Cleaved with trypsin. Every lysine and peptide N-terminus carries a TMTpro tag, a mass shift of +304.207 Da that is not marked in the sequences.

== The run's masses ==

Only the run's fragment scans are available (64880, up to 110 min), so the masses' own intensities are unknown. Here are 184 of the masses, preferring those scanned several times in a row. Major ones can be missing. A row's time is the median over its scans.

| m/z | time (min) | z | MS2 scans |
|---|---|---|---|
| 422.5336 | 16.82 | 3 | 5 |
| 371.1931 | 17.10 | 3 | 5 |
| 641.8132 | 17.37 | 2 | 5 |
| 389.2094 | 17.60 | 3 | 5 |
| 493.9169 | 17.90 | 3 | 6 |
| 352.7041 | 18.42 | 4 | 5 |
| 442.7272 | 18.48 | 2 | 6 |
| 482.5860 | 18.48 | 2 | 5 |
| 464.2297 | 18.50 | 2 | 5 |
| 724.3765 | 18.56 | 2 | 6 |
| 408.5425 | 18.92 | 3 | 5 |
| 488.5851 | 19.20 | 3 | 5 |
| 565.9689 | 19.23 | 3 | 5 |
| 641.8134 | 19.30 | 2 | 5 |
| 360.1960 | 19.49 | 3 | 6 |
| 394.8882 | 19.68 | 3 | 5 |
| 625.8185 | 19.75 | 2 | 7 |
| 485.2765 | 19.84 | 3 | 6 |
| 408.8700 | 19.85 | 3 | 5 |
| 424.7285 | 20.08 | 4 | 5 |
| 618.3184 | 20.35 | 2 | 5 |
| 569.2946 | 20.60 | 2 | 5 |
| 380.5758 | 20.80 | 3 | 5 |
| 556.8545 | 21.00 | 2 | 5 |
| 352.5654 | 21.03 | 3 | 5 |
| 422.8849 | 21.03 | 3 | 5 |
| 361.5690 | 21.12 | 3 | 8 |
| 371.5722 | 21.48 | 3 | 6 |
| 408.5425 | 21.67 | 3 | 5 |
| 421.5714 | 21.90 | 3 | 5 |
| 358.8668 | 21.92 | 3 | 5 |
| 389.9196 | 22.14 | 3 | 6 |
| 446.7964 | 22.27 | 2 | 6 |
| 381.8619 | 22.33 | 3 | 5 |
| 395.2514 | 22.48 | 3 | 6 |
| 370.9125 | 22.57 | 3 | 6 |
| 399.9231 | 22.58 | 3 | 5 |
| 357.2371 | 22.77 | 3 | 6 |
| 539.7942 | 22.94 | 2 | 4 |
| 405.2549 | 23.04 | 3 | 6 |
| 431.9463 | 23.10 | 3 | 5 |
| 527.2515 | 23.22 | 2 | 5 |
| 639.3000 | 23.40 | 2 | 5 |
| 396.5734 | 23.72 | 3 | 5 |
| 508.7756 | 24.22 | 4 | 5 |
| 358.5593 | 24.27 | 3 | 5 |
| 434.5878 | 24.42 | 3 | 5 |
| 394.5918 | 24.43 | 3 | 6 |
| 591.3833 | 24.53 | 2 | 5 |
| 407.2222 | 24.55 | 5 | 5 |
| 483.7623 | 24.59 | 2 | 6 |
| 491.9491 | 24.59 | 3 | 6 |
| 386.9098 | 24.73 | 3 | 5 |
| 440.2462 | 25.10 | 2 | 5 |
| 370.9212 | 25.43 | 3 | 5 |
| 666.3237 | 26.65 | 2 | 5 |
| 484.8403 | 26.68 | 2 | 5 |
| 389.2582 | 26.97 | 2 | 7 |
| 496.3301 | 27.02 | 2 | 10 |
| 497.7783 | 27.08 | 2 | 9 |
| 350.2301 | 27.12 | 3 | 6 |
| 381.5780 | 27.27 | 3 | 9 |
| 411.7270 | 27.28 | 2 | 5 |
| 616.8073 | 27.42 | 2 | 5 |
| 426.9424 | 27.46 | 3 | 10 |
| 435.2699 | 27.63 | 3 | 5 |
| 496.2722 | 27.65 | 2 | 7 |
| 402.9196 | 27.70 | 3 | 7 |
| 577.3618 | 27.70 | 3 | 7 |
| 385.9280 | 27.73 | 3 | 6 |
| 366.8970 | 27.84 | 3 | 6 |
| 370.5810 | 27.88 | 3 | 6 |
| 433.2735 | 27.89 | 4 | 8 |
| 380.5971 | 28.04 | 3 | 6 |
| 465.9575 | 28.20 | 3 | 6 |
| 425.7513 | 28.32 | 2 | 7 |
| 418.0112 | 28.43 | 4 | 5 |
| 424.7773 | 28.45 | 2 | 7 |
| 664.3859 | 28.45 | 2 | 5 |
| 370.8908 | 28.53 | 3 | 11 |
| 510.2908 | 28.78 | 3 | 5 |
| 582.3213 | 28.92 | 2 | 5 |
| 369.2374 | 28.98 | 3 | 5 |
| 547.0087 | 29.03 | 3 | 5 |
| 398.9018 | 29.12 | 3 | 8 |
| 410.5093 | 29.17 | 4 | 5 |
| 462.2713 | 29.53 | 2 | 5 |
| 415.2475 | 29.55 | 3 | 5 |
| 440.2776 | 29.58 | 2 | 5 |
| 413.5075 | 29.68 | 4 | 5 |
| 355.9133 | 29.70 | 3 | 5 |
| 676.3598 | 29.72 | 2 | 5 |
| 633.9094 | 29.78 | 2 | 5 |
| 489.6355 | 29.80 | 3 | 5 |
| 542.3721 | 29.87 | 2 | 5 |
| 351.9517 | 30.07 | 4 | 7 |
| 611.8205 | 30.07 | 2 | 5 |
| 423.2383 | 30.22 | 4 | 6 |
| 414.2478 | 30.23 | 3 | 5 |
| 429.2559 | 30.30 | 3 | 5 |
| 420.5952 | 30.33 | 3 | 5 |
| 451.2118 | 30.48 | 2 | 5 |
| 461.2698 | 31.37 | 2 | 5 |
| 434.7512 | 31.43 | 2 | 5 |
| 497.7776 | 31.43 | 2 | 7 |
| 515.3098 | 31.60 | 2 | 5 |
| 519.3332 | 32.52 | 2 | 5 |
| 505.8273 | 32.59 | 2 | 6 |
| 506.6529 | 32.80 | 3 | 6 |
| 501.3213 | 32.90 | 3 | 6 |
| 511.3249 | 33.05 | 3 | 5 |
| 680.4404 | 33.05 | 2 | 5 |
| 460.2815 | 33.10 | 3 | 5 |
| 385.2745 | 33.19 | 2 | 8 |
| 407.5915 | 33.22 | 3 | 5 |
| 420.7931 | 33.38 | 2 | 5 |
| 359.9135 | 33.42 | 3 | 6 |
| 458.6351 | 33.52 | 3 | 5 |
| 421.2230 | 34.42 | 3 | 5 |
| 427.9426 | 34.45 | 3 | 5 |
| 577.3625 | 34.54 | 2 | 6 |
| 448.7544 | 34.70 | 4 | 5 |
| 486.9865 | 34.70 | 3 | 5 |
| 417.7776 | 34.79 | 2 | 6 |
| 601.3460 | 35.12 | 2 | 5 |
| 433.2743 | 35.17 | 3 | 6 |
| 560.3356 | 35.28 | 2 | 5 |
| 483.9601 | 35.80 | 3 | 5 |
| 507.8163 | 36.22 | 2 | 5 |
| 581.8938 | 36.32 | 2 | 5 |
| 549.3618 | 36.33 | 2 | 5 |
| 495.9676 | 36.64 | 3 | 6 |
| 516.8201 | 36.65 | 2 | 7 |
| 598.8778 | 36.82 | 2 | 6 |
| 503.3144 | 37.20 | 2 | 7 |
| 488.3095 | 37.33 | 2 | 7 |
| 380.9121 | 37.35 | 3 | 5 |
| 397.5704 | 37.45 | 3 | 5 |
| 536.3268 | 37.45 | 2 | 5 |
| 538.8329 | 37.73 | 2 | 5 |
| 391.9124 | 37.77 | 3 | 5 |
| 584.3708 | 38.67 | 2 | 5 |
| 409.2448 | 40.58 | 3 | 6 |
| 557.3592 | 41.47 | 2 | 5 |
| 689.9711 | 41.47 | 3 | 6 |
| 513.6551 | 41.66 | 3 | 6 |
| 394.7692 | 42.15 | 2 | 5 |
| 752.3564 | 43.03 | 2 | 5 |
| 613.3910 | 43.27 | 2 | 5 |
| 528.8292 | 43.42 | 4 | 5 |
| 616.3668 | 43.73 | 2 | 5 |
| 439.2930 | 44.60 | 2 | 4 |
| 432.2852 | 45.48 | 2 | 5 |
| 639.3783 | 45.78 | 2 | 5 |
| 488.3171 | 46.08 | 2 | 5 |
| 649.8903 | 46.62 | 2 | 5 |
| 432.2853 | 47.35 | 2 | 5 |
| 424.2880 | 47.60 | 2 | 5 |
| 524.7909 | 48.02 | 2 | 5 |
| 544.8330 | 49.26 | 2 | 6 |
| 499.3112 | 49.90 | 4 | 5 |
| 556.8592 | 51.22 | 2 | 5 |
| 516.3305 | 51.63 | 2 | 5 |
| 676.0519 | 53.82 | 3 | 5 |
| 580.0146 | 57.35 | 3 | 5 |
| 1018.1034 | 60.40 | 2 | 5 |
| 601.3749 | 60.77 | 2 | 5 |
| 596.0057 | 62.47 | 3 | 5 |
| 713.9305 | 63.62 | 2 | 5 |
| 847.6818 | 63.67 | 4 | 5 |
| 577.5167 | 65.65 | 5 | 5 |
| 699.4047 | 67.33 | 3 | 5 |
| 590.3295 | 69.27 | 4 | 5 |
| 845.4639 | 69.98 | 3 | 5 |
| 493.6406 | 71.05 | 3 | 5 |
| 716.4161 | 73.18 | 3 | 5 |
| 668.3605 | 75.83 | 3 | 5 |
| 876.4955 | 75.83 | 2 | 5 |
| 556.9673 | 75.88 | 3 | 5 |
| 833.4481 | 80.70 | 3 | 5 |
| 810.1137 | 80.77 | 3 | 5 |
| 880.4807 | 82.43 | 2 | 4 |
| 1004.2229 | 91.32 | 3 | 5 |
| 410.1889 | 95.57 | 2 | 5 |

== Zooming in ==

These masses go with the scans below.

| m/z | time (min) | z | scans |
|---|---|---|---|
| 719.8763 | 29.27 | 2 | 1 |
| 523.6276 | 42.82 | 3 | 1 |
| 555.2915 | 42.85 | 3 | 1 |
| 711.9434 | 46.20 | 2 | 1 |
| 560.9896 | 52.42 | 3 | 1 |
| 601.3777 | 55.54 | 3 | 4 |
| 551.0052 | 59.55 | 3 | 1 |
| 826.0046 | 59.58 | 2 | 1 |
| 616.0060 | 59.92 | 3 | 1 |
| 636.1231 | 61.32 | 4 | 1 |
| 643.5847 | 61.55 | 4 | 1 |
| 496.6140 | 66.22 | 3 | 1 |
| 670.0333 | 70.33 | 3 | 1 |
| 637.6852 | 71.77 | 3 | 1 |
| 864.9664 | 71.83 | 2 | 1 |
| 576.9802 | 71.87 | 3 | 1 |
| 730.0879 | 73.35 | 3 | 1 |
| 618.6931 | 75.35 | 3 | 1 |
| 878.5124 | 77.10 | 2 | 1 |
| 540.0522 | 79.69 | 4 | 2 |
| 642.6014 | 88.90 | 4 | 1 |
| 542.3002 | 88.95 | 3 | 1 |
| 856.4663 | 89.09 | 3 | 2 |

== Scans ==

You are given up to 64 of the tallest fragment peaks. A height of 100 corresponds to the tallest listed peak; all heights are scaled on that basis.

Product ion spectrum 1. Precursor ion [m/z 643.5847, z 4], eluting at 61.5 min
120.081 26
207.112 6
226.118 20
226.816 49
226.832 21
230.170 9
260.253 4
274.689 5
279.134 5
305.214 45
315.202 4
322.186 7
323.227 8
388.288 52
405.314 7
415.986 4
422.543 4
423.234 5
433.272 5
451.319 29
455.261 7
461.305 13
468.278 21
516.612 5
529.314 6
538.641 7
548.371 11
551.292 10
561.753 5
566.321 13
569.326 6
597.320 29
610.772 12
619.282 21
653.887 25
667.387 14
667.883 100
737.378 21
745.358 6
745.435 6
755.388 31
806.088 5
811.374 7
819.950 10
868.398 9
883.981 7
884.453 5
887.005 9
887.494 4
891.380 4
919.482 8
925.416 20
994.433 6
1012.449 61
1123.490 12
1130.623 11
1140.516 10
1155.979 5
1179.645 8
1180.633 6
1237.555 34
Best match: YEASFKPQSGGMEQTFR
ID confidence: very strong
Peak identities: 120.081 imm F | 226.118 int PQ | 305.214 tag ion | 322.186 y2 | 423.234 y3 | 468.278 b1 | 551.292 y4 | 561.753 y10-H2O++ | 569.326 a2 | 597.320 b2 | 610.772 y11-NH3++ | 619.282 y11++ | 667.883 b6++ | 737.378 b4-H2O | 755.388 b4 | 811.374 y6 | 868.398 y7 | 884.453 b5-H2O | 925.416 y8 | 994.433 y9-H2O | 1012.449 y9 | 1123.490 y10-NH3 | 1140.516 y10 | 1237.555 y11

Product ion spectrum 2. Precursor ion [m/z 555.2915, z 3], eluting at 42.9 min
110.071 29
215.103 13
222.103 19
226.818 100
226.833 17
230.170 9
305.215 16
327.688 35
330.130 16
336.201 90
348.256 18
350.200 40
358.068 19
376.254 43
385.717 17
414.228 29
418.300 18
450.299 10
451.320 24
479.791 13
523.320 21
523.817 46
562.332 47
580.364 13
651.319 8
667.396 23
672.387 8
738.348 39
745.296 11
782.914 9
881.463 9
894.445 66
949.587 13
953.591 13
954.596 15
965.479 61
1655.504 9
Best match: AWHAGVSQYQGR
ID confidence: very strong
Peak identities: 110.071 imm H | 305.215 tag ion | 348.256 a1 | 350.200 b3++ | 376.254 b1 | 385.717 b4++ | 414.228 b5++ | 562.332 b2 | 651.319 y5 | 738.348 y6 | 894.445 y8 | 965.479 y9

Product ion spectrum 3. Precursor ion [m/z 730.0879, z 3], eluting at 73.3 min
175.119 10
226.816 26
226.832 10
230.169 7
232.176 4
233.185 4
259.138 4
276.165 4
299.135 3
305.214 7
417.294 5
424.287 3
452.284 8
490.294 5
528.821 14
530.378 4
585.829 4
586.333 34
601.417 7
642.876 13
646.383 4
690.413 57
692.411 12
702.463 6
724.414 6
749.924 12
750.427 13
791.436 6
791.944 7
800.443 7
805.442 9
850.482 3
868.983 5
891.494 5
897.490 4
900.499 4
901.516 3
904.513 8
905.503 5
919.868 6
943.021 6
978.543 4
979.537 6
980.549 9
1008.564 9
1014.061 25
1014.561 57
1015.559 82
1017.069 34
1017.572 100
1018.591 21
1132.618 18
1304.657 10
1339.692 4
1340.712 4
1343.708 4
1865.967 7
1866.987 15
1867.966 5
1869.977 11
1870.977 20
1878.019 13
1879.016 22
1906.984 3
Best match: FKGDDIVDTVTLTR
ID confidence: very strong
Peak identities: 175.119 y1 | 259.138 y2-NH3 | 276.165 y2 | 305.214 tag ion | 424.287 a1 | 452.284 b1 | 490.294 y4 | 528.821 b4++ | 586.333 b5++ | 642.876 b6++ | 690.413 y6 | 692.411 b7++ | 724.414 parent-NH3+++ | 749.924 b8++ | 750.427 b8++ 13C | 791.436 b9-H2O++ | 791.944 b9-NH3++ | 800.443 b9++ | 805.442 y7 | 868.983 y13++ | 891.494 b11-H2O++ | 900.499 b11++ | 904.513 y8 | 1132.618 y10 | 1304.657 y12

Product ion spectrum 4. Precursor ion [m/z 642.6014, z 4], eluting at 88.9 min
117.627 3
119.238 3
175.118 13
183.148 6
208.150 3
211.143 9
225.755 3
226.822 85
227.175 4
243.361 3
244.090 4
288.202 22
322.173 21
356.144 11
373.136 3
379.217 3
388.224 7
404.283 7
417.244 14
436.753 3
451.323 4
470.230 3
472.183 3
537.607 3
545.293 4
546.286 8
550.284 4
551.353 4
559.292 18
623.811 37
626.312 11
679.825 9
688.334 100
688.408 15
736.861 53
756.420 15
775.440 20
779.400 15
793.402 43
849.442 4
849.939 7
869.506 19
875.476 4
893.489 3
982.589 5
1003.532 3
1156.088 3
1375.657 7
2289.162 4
Best match: VFHSPMNEEPLLLIPEELR
ID confidence: very strong
Peak identities: 175.118 y1 | 183.148 int PL-CO | 211.143 int PL | 227.175 int LL | 244.090 int NE | 288.202 y2 | 322.173 y5++ | 356.144 int EEP | 373.136 int NEE | 379.217 b4-H2O++ | 388.224 b4++ | 404.283 b1 | 417.244 y3 | 436.753 b5++ | 472.183 int PMNE | 546.286 y4 | 550.284 b7-H2O++ | 551.353 b2 | 559.292 b7++ | 623.811 b8++ | 626.312 y5-NH3 | 679.825 b9-NH3++ | 688.334 b9++ | 688.408 b3 | 736.861 b10++ | 756.420 y6 | 775.440 b4 | 793.402 b11++ | 849.939 b12++ | 869.506 y7 | 982.589 y8 | 1003.532 b6 | 1375.657 b9

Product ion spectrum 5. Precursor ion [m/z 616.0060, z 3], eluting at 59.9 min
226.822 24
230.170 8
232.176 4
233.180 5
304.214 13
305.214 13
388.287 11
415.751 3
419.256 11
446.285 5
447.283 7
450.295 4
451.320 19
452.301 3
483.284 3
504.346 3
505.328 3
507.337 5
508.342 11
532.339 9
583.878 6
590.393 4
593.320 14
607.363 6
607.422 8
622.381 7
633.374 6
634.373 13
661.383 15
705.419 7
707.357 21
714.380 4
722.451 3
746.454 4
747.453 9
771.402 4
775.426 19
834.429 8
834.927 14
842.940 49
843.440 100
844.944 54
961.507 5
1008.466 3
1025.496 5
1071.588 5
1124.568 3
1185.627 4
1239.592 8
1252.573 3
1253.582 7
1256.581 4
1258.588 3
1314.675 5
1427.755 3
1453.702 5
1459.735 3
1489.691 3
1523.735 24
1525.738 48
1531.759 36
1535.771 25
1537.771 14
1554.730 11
Best match: NLENWYDRK
ID confidence: very strong
Peak identities: 304.214 y2++ | 305.214 tag ion | 419.256 b1 | 451.320 y1 | 504.346 a2 | 532.339 b2 | 590.393 y2-NH3 | 593.320 y6++ | 607.422 y2 | 661.383 b3 | 705.419 y3-NH3 | 714.380 y8++ | 722.451 y3 | 775.426 b4 | 961.507 b5 | 1071.588 y5 | 1124.568 b6 | 1185.627 y6 | 1239.592 b7 | 1314.675 y7 | 1427.755 y8

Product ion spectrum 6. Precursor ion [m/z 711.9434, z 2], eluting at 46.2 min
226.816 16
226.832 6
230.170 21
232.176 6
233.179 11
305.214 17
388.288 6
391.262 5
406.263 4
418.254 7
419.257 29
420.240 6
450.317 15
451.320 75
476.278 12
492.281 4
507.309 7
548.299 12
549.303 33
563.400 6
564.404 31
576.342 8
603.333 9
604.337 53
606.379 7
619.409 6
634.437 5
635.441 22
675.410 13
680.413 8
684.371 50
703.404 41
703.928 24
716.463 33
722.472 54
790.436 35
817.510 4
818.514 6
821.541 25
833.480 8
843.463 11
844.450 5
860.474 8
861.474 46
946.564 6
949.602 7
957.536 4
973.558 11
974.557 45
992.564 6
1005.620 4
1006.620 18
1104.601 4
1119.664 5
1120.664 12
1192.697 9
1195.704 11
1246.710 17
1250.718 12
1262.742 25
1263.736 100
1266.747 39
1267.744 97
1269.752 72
Best match: TTVTPPAK
ID confidence: strong
Peak identities: 305.214 tag ion | 406.263 b1 | 451.320 y1 | 507.309 b2 | 606.379 b3 | 619.409 y3 | 716.463 y4 | 817.510 y5
Apparently also in the isolation window: NGQVSAIK [z=2] - 476.278 b2 | 564.404 y2 | 604.337 b3 | 635.441 y3 | 703.404 b4 | 722.472 y4 | 790.436 b5 | 821.541 y5 | 861.474 b6 | 949.602 y6 | 974.557 b7 | 1006.620 y7

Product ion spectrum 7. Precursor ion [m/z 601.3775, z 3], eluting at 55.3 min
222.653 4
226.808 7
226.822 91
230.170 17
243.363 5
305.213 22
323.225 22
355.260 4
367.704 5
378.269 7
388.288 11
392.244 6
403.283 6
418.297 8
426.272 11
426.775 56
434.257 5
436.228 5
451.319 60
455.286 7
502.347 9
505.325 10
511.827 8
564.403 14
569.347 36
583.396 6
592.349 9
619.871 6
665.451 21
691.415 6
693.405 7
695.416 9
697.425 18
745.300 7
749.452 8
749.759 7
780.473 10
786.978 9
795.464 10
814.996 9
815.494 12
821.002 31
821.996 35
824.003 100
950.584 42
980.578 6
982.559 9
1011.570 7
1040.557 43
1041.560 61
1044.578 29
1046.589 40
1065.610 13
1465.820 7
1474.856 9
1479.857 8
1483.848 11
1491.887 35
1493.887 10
Best match: KN(deam)GIDTLK
ID confidence: very strong
Peak identities: 305.213 tag ion | 426.775 b2++ | 451.319 y1 | 455.286 b3++ | 511.827 b4++ | 564.403 y2 | 569.347 b5++ | 619.871 b6++ | 665.451 y3 | 780.473 y4 | 950.584 y6 | 1065.610 y7

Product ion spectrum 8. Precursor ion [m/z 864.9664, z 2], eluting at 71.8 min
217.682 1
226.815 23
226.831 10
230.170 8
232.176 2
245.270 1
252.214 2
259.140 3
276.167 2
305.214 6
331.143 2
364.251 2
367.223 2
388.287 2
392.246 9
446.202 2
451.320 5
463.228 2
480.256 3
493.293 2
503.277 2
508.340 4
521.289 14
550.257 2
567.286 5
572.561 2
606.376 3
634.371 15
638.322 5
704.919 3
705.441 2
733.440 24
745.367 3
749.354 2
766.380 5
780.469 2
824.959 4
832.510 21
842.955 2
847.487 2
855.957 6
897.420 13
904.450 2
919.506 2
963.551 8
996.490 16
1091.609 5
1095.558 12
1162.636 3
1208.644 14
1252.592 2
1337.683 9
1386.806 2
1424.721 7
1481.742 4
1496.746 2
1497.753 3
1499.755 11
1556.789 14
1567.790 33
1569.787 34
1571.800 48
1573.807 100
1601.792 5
Best match: SELVVMQASGFTR
ID confidence: very strong
Peak identities: 259.140 y2-NH3 | 276.167 y2 | 305.214 tag ion | 331.143 int MQA | 364.251 a1 | 392.246 b1 | 463.228 y4-NH3 | 480.256 y4 | 493.293 a2 | 503.277 b2-H2O | 521.289 b2 | 550.257 y5-NH3 | 567.286 y5 | 606.376 a3 | 634.371 b3 | 638.322 y6 | 705.441 a4 | 733.440 b4 | 749.354 y7-NH3 | 766.380 y7 | 832.510 b5 | 855.957 parent-H2O++ | 897.420 y8 | 963.551 b6 | 996.490 y9 | 1091.609 b7 | 1095.558 y10 | 1162.636 b8 | 1208.644 y11 | 1337.683 y12

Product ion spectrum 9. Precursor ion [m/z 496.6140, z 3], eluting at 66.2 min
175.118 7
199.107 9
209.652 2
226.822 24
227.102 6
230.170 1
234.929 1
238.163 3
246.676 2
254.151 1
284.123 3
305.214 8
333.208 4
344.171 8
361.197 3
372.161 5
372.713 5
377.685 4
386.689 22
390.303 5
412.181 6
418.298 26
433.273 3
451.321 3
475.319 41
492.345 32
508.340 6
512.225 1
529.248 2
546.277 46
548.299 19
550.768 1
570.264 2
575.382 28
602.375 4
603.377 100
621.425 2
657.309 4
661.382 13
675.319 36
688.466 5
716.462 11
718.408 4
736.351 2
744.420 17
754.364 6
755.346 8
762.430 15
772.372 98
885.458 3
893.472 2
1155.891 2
Best match: LGQLPEGQWR
ID confidence: very strong
Peak identities: 175.118 y1 | 199.107 int PE-CO | 227.102 int PE | 284.123 int PEG | 305.214 tag ion | 344.171 y2-NH3 | 361.197 y2 | 377.685 y6-H2O++ | 386.689 y6++ | 390.303 a1 | 412.181 int PEGQ | 418.298 b1 | 475.319 b2 | 529.248 y4-NH3 | 546.277 y4 | 575.382 a3 | 603.377 b3 | 657.309 y5-H2O | 675.319 y5 | 688.466 a4 | 716.462 b4 | 744.420 parent++ | 754.364 y6-H2O | 755.346 y6-NH3 | 772.372 y6 | 885.458 y7

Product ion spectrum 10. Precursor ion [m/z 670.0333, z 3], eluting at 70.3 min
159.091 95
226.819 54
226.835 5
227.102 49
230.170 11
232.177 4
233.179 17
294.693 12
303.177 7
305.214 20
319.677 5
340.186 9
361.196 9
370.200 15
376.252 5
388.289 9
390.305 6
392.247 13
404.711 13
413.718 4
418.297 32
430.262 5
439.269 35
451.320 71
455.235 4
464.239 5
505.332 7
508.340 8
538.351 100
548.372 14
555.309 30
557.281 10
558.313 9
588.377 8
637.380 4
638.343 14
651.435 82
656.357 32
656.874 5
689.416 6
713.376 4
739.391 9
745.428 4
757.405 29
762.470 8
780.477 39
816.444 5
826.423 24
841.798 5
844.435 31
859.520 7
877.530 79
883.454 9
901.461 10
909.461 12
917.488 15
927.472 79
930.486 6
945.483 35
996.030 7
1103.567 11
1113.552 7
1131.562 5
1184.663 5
Best match: SYTTSTWPELSK
ID confidence: very strong
Peak identities: 159.091 imm W | 227.102 int PE | 305.214 tag ion | 340.186 int PEL | 392.247 b1 | 430.262 y5-H2O++ | 439.269 y5++ | 451.320 y1 | 538.351 y2 | 555.309 b2 | 638.343 b3-H2O | 651.435 y3 | 656.357 b3 | 739.391 b4-H2O | 757.405 b4 | 762.470 y4-H2O | 780.477 y4 | 816.444 a5 | 826.423 b5-H2O | 844.435 b5 | 859.520 y5-H2O | 877.530 y5 | 917.488 a6 | 927.472 b6-H2O | 945.483 b6 | 1103.567 a7 | 1113.552 b7-H2O | 1131.562 b7

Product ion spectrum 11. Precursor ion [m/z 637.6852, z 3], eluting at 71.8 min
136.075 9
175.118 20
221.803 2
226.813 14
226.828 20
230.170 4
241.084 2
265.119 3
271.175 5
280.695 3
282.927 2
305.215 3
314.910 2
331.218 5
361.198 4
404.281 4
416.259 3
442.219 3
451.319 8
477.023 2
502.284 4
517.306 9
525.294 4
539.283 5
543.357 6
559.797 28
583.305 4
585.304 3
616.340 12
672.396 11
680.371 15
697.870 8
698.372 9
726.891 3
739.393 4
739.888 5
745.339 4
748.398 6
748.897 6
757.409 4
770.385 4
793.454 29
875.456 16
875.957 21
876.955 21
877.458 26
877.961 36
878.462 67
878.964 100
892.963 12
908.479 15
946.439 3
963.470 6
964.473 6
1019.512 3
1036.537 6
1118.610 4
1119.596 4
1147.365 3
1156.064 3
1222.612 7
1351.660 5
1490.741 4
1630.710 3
Best match: VREWQDIYTQLR
ID confidence: very strong
Peak identities: 136.075 imm Y | 175.118 y1 | 271.175 y2-NH3 | 280.695 b2++ | 305.215 tag ion | 404.281 b1 | 416.259 y3 | 502.284 b5++ | 517.306 y4 | 543.357 b2-NH3 | 559.797 b6++ | 616.340 b7++ | 672.396 b3-NH3 | 680.371 y5 | 697.870 b8++ | 698.372 b8++ 13C | 739.393 b9-H2O++ | 739.888 b9-H2O++ 13C | 748.398 b9++ | 748.897 b9++ 13C | 793.454 y6 | 908.479 y7 | 1019.512 y8-NH3 | 1036.537 y8 | 1222.612 y9 | 1351.660 y10 | 1490.741 y11-NH3

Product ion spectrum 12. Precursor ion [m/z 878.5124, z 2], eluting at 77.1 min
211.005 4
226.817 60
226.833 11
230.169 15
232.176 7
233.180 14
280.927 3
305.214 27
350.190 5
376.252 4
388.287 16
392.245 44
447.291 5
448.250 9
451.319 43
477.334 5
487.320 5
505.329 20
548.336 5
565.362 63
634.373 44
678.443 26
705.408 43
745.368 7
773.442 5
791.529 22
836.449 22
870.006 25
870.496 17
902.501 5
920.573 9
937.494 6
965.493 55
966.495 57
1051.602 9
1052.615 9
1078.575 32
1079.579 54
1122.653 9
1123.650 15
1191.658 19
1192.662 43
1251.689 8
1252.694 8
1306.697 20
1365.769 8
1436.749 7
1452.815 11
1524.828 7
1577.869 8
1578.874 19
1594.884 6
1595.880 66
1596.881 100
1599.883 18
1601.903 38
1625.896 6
Best match: SIEAMELINK
ID confidence: very strong
Peak identities: 305.214 tag ion | 392.245 b1 | 451.319 y1 | 477.334 a2 | 487.320 b2-H2O | 505.329 b2 | 548.336 y2-NH3 | 565.362 y2 | 634.373 b3 | 678.443 y3 | 705.408 b4 | 791.529 y4 | 836.449 b5 | 920.573 y5 | 937.494 a6 | 965.493 b6 | 966.495 b6 13C | 1051.602 y6 | 1078.575 b7 | 1122.653 y7 | 1191.658 b8 | 1251.689 y8 | 1252.694 y8 13C

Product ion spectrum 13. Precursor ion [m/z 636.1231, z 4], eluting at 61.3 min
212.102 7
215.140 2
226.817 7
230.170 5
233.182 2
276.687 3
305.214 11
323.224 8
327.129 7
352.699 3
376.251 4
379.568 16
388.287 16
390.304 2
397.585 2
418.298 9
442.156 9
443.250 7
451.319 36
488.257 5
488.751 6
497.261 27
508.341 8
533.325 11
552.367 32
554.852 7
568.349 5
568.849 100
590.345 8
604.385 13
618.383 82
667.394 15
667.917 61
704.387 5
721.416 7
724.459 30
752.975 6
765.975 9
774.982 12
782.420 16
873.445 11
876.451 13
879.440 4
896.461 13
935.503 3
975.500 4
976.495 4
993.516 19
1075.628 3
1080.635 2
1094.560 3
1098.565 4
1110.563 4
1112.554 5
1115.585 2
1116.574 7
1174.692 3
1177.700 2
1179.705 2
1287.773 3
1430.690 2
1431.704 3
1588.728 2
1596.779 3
Best match: IDGNKVVLTPNDDTK
ID confidence: very strong
Peak identities: 212.102 int PN | 215.140 int LT | 276.687 y2++ | 305.214 tag ion | 327.129 int PND | 390.304 a1 | 418.298 b1 | 442.156 int PNDD | 451.319 y1 | 488.257 y6-H2O++ | 488.751 y6-NH3++ | 497.261 y6++ | 533.325 b2 | 552.367 y2 | 568.849 b5++ | 590.345 b3 | 618.383 b6++ | 667.394 y3 | 667.917 b7++ | 704.387 b4 | 724.459 b8++ | 765.975 b9-H2O++ | 774.982 b9++ | 782.420 y4 | 879.440 y5-NH3 | 896.461 y5 | 975.500 y6-H2O | 976.495 y6-NH3 | 993.516 y6 | 1094.560 y7

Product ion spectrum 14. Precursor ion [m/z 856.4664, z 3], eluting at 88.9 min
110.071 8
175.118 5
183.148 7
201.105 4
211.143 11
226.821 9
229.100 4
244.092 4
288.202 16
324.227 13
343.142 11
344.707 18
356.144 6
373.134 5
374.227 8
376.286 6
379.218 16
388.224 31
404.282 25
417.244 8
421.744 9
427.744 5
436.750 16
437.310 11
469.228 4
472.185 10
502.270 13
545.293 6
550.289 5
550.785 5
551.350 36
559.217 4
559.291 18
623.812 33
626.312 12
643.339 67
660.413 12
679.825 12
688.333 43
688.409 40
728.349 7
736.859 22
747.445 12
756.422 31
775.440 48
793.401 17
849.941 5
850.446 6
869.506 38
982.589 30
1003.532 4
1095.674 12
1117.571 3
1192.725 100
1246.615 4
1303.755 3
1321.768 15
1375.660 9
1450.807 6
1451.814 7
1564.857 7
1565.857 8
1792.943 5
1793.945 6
Same neutral mass as scan 4, in a different charge state and at about the same time. Recurring here: scan 4's b11++, b12++, y1, y2, y3, y6, y7 and y8.
Best match: VFHSPMNEEPLLLIPEELR
ID confidence: very strong
Peak identities: 110.071 imm H | 175.118 y1 | 183.148 int PL-CO | 201.105 int PM-CO | 211.143 int PL | 229.100 int PM | 244.092 int NE | 288.202 y2 | 324.227 int PLL | 343.142 int PMN | 344.707 b3++ | 356.144 int EEP | 373.134 int NEE | 376.286 a1 | 379.218 b4-H2O++ | 388.224 b4++ | 404.282 b1 | 417.244 y3 | 427.744 b5-H2O++ | 436.750 b5++ | 437.310 int PLLL | 469.228 int EEPL | 472.185 int PMNE | 502.270 b6++ | 550.289 b7-H2O++ | 551.350 b2 | 559.291 b7++ | 623.812 b8++ | 626.312 y5-NH3 | 643.339 y5 | 660.413 a3 | 679.825 b9-NH3++ | 688.333 b9++ | 688.409 b3 | 728.349 b10-NH3++ | 736.859 b10++ | 747.445 a4 | 756.422 y6 | 775.440 b4 | 793.401 b11++ | 849.941 b12++ | 850.446 b12++ 13C | 869.506 y7 | 982.589 y8 | 1003.532 b6 | 1095.674 y9 | 1117.571 b7 | 1192.725 y10 | 1246.615 b8 | 1303.755 y11-H2O | 1321.768 y11 | 1375.660 b9 | 1450.807 y12 | 1451.814 y12 13C | 1564.857 y13 | 1565.857 y13 13C | 1792.943 y15 | 1793.945 b13-H2O

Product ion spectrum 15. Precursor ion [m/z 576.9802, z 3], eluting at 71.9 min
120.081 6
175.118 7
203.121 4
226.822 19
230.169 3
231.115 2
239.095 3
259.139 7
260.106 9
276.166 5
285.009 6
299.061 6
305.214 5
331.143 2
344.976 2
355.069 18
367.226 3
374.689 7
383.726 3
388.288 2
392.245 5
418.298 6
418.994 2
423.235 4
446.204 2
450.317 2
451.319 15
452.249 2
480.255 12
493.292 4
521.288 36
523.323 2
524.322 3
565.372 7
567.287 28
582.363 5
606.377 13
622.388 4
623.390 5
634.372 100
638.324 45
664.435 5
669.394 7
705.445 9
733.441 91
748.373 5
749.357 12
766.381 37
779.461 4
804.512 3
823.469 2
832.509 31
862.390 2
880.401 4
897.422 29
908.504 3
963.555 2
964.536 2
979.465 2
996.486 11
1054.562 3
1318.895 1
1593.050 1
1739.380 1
The same neutral mass as scan 8, at another charge and at about the same time. Shared peaks include that scan's b6, y2, y4, y5, y6, y7, y8 and y9.
Best match: SELVVMQASGFTR
ID confidence: very strong
Peak identities: 120.081 imm F | 175.118 y1 | 203.121 int VM-CO | 231.115 int VM | 259.139 y2-NH3 | 260.106 int MQ | 276.166 y2 | 305.214 tag ion | 331.143 int MQA | 374.689 y7-H2O++ | 392.245 b1 | 423.235 y3 | 480.255 y4 | 493.292 a2 | 521.288 b2 | 567.287 y5 | 606.377 a3 | 634.372 b3 | 638.324 y6 | 705.445 a4 | 733.441 b4 | 748.373 y7-H2O | 749.357 y7-NH3 | 766.381 y7 | 804.512 a5 | 832.509 b5 | 880.401 y8-NH3 | 897.422 y8 | 963.555 b6 | 979.465 y9-NH3 | 996.486 y9
Apparently also in the isolation window: IFVDEGPSMK [z=3] - 451.319 y1 | 582.363 y2 | 664.435 b3 | 669.394 y3 | 779.461 b4 | 823.469 y5 | 908.504 b5

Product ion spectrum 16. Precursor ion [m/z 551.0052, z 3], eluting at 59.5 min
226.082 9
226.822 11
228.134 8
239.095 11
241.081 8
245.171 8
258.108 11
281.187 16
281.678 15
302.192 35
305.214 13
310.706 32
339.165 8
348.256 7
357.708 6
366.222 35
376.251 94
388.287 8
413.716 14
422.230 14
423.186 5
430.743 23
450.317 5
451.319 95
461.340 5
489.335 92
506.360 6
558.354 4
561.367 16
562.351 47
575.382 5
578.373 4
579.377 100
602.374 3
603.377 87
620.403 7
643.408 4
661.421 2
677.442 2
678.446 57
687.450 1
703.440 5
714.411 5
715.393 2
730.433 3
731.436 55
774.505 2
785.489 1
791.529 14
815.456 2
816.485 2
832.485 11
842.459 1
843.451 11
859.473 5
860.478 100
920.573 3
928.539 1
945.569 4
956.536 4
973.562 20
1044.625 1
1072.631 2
Best match: ALNQELVQK
ID confidence: very strong
Peak identities: 228.134 int LN | 258.108 int QE | 281.678 y2-NH3++ | 305.214 tag ion | 348.256 a1 | 376.251 b1 | 451.319 y1 | 461.340 a2 | 489.335 b2 | 561.367 y2-H2O | 562.351 y2-NH3 | 575.382 a3 | 579.377 y2 | 603.377 b3 | 661.421 y3-NH3 | 678.446 y3 | 703.440 a4 | 714.411 b4-NH3 | 731.436 b4 | 774.505 y4-NH3 | 791.529 y4 | 832.485 a5 | 843.451 b5-NH3 | 860.478 b5 | 920.573 y5 | 945.569 a6 | 956.536 b6-NH3 | 973.562 b6 | 1072.631 b7

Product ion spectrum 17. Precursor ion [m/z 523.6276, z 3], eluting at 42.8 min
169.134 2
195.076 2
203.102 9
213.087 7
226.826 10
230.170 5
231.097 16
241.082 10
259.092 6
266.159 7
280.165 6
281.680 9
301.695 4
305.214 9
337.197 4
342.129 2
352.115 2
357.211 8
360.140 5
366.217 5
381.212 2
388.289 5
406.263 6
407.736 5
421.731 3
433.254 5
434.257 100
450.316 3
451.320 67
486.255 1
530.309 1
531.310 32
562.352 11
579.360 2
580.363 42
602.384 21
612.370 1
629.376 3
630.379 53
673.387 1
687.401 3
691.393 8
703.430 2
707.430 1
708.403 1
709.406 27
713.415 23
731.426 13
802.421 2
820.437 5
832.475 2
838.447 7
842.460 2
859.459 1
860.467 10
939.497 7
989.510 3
Best match: EPVTEEEK
ID confidence: very strong
Peak identities: 203.102 int TE-CO | 213.087 int TE-H2O | 231.097 int TE | 241.082 int EE-H2O | 259.092 int EE | 281.680 y2-H2O++ | 305.214 tag ion | 342.129 int TEE-H2O | 360.140 int TEE | 406.263 a1 | 434.257 b1 | 451.320 y1 | 531.310 b2 | 562.352 y2-H2O | 580.363 y2 | 602.384 a3 | 612.370 b3-H2O | 630.379 b3 | 691.393 y3-H2O | 703.430 a4 | 709.406 y3 | 713.415 b4-H2O | 731.426 b4 | 820.437 y4-H2O | 832.475 a5 | 838.447 y4 | 842.460 b5-H2O | 860.467 b5 | 939.497 y5 | 989.510 b6

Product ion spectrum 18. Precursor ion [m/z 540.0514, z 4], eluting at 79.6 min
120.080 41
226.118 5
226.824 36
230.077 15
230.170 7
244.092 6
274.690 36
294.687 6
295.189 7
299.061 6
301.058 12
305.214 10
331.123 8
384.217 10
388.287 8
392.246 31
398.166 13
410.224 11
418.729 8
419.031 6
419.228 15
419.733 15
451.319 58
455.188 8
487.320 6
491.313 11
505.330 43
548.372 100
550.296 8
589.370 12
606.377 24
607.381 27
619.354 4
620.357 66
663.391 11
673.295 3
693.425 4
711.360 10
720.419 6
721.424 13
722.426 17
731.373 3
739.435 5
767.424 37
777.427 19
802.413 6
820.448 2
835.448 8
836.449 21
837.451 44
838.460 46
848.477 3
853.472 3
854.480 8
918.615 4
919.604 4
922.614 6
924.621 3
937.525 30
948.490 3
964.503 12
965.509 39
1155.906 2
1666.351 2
Best match: SVEFAVFAGPANDPK
ID confidence: very strong
Peak identities: 120.080 imm F | 226.118 int AGP | 230.077 int ND | 274.690 y2++ | 305.214 tag ion | 392.246 b1 | 398.166 int PAND | 451.319 y1 | 491.313 b2 | 548.372 y2 | 620.357 b3 | 663.391 y3 | 767.424 b4 | 820.448 b5-H2O | 838.460 b5 | 848.477 y5 | 937.525 b6

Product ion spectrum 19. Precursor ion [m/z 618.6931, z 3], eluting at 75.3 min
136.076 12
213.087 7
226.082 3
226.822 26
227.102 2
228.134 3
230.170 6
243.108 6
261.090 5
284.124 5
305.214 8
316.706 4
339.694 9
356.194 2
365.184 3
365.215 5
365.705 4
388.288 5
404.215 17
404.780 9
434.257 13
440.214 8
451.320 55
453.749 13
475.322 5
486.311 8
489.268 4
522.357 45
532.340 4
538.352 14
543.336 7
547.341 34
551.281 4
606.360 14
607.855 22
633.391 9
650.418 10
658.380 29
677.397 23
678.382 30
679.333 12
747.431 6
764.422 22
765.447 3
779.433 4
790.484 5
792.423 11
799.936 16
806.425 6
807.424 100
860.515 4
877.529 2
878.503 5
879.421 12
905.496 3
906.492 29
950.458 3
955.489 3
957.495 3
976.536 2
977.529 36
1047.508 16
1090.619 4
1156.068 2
Best match: EIMQ(deam)VALNQAK
ID confidence: very strong
Peak identities: 228.134 int LN | 243.108 int NQ | 261.090 int MQ(deam) | 305.214 tag ion | 356.194 int LNQ | 434.257 b1 | 451.320 y1 | 522.357 y2 | 547.341 b2 | 633.391 y3-NH3 | 650.418 y3 | 678.382 b3 | 747.431 y4-NH3 | 779.433 a4 | 807.424 b4 | 860.515 y5-NH3 | 878.503 a5 | 906.492 b5 | 977.529 b6 | 1090.619 b7

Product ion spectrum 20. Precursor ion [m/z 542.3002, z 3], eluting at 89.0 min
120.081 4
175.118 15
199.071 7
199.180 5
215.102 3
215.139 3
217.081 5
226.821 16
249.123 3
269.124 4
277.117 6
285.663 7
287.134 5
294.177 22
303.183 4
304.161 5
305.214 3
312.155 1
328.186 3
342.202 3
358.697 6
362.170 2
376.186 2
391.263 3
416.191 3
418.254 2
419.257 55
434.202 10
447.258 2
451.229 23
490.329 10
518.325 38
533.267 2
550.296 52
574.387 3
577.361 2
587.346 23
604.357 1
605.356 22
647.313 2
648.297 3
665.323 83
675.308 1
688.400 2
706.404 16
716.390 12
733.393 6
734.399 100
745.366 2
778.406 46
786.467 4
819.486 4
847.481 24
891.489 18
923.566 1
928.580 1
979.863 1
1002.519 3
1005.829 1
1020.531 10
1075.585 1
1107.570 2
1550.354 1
Best match: NVSELLDVFER
ID confidence: very strong
Peak identities: 120.081 imm F | 175.118 y1 | 199.071 int SE-H2O | 215.102 int DV | 217.081 int SE | 249.123 int FE-CO | 277.117 int FE | 287.134 y2-NH3 | 304.161 y2 | 305.214 tag ion | 328.186 int LDV | 342.202 int LLD | 362.170 int DVF | 376.186 int VFE | 391.263 a1 | 419.257 b1 | 434.202 y3-NH3 | 451.229 y3 | 490.329 a2 | 518.325 b2 | 533.267 y4-NH3 | 550.296 y4 | 577.361 a3 | 587.346 b3-H2O | 605.356 b3 | 647.313 y5-H2O | 648.297 y5-NH3 | 665.323 y5 | 706.404 a4 | 716.390 b4-H2O | 734.399 b4 | 778.406 y6 | 819.486 a5 | 847.481 b5 | 891.489 y7 | 1002.519 y8-H2O | 1020.531 y8 | 1075.585 b7 | 1107.570 y9

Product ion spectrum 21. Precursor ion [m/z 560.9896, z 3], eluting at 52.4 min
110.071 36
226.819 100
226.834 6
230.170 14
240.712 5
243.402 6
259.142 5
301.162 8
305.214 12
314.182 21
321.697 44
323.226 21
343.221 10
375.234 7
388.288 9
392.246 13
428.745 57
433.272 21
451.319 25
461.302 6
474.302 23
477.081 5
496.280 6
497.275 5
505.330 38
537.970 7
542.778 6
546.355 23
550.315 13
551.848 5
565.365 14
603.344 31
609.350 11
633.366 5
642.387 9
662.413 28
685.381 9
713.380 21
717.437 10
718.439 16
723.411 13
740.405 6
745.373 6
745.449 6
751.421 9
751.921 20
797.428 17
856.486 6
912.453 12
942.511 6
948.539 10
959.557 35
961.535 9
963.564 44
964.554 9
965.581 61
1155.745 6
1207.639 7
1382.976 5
Best match: SLHVDYPNK
ID confidence: very strong
Peak identities: 110.071 imm H | 305.214 tag ion | 321.697 b3++ | 392.246 b1 | 428.745 b5++ | 451.319 y1 | 505.330 b2 | 565.365 y2 | 642.387 b3 | 662.413 y3 | 856.486 b5

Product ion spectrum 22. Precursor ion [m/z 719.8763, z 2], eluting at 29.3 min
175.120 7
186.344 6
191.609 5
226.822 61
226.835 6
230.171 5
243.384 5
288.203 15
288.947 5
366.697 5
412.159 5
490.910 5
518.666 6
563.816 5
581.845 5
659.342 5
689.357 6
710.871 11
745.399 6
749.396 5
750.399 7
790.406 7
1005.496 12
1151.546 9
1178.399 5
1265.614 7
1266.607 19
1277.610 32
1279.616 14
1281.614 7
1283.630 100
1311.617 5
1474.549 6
Best match: ENTTSQGEIR
ID confidence: very strong
Peak identities: 175.120 y1 | 288.203 y2 | 689.357 y6 | 710.871 parent-H2O++ | 750.399 b4 | 790.406 y7 | 1005.496 y9 | 1151.546 b8

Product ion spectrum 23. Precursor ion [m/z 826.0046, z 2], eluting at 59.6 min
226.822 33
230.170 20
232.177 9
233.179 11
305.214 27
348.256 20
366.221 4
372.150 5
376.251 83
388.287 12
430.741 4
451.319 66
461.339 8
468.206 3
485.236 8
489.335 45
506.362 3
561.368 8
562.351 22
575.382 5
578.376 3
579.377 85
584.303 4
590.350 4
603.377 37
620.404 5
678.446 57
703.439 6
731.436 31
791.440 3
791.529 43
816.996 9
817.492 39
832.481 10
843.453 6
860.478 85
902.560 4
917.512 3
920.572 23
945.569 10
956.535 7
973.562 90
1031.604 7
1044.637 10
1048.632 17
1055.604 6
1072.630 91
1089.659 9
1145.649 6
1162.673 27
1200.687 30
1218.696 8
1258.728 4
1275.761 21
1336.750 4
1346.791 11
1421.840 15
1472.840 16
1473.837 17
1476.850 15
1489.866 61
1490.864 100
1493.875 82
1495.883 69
The same neutral mass as scan 16, in a different charge state and at about the same time. Recurring here: that scan's b5, b6, b7, y1, y2, y3, y4 and y5.
Best match: ALNQELVQK
ID confidence: very strong
Peak identities: 305.214 tag ion | 348.256 a1 | 372.150 int NQE | 376.251 b1 | 451.319 y1 | 461.339 a2 | 485.236 int LNQE | 489.335 b2 | 561.368 y2-H2O | 562.351 y2-NH3 | 575.382 a3 | 579.377 y2 | 603.377 b3 | 678.446 y3 | 703.439 a4 | 731.436 b4 | 791.529 y4 | 816.996 parent-H2O++ | 817.492 parent-NH3++ | 832.481 a5 | 843.453 b5-NH3 | 860.478 b5 | 902.560 y5-H2O | 920.572 y5 | 945.569 a6 | 956.535 b6-NH3 | 973.562 b6 | 1031.604 y6-NH3 | 1044.637 a7 | 1048.632 y6 | 1055.604 b7-NH3 | 1072.630 b7 | 1145.649 y7-NH3 | 1162.673 y7 | 1200.687 b8 | 1258.728 y8-NH3 | 1275.761 y8

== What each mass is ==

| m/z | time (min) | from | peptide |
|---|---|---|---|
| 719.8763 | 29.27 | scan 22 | ENTTSQGEIR |
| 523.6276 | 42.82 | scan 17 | EPVTEEEK |
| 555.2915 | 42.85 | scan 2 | AWHAGVSQYQGR |
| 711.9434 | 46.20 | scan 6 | TTVTPPAK |
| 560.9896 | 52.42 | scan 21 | SLHVDYPNK |
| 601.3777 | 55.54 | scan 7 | KN(deam)GIDTLK |
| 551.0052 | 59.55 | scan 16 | ALNQELVQK |
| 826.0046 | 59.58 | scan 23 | ALNQELVQK |
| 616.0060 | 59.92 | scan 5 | NLENWYDRK |
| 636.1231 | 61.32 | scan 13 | IDGNKVVLTPNDDTK |
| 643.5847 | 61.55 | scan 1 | YEASFKPQSGGMEQTFR |
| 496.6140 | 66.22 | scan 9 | LGQLPEGQWR |
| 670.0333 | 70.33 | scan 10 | SYTTSTWPELSK |
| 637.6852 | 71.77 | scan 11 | VREWQDIYTQLR |
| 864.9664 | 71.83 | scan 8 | SELVVMQASGFTR |
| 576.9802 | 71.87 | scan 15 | SELVVMQASGFTR |
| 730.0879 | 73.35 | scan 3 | FKGDDIVDTVTLTR |
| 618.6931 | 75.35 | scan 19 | EIMQ(deam)VALNQAK |
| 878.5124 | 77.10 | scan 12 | SIEAMELINK |
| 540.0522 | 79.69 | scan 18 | SVEFAVFAGPANDPK |
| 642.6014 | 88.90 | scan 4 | VFHSPMNEEPLLLIPEELR |
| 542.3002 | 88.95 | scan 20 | NVSELLDVFER |
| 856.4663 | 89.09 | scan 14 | VFHSPMNEEPLLLIPEELR |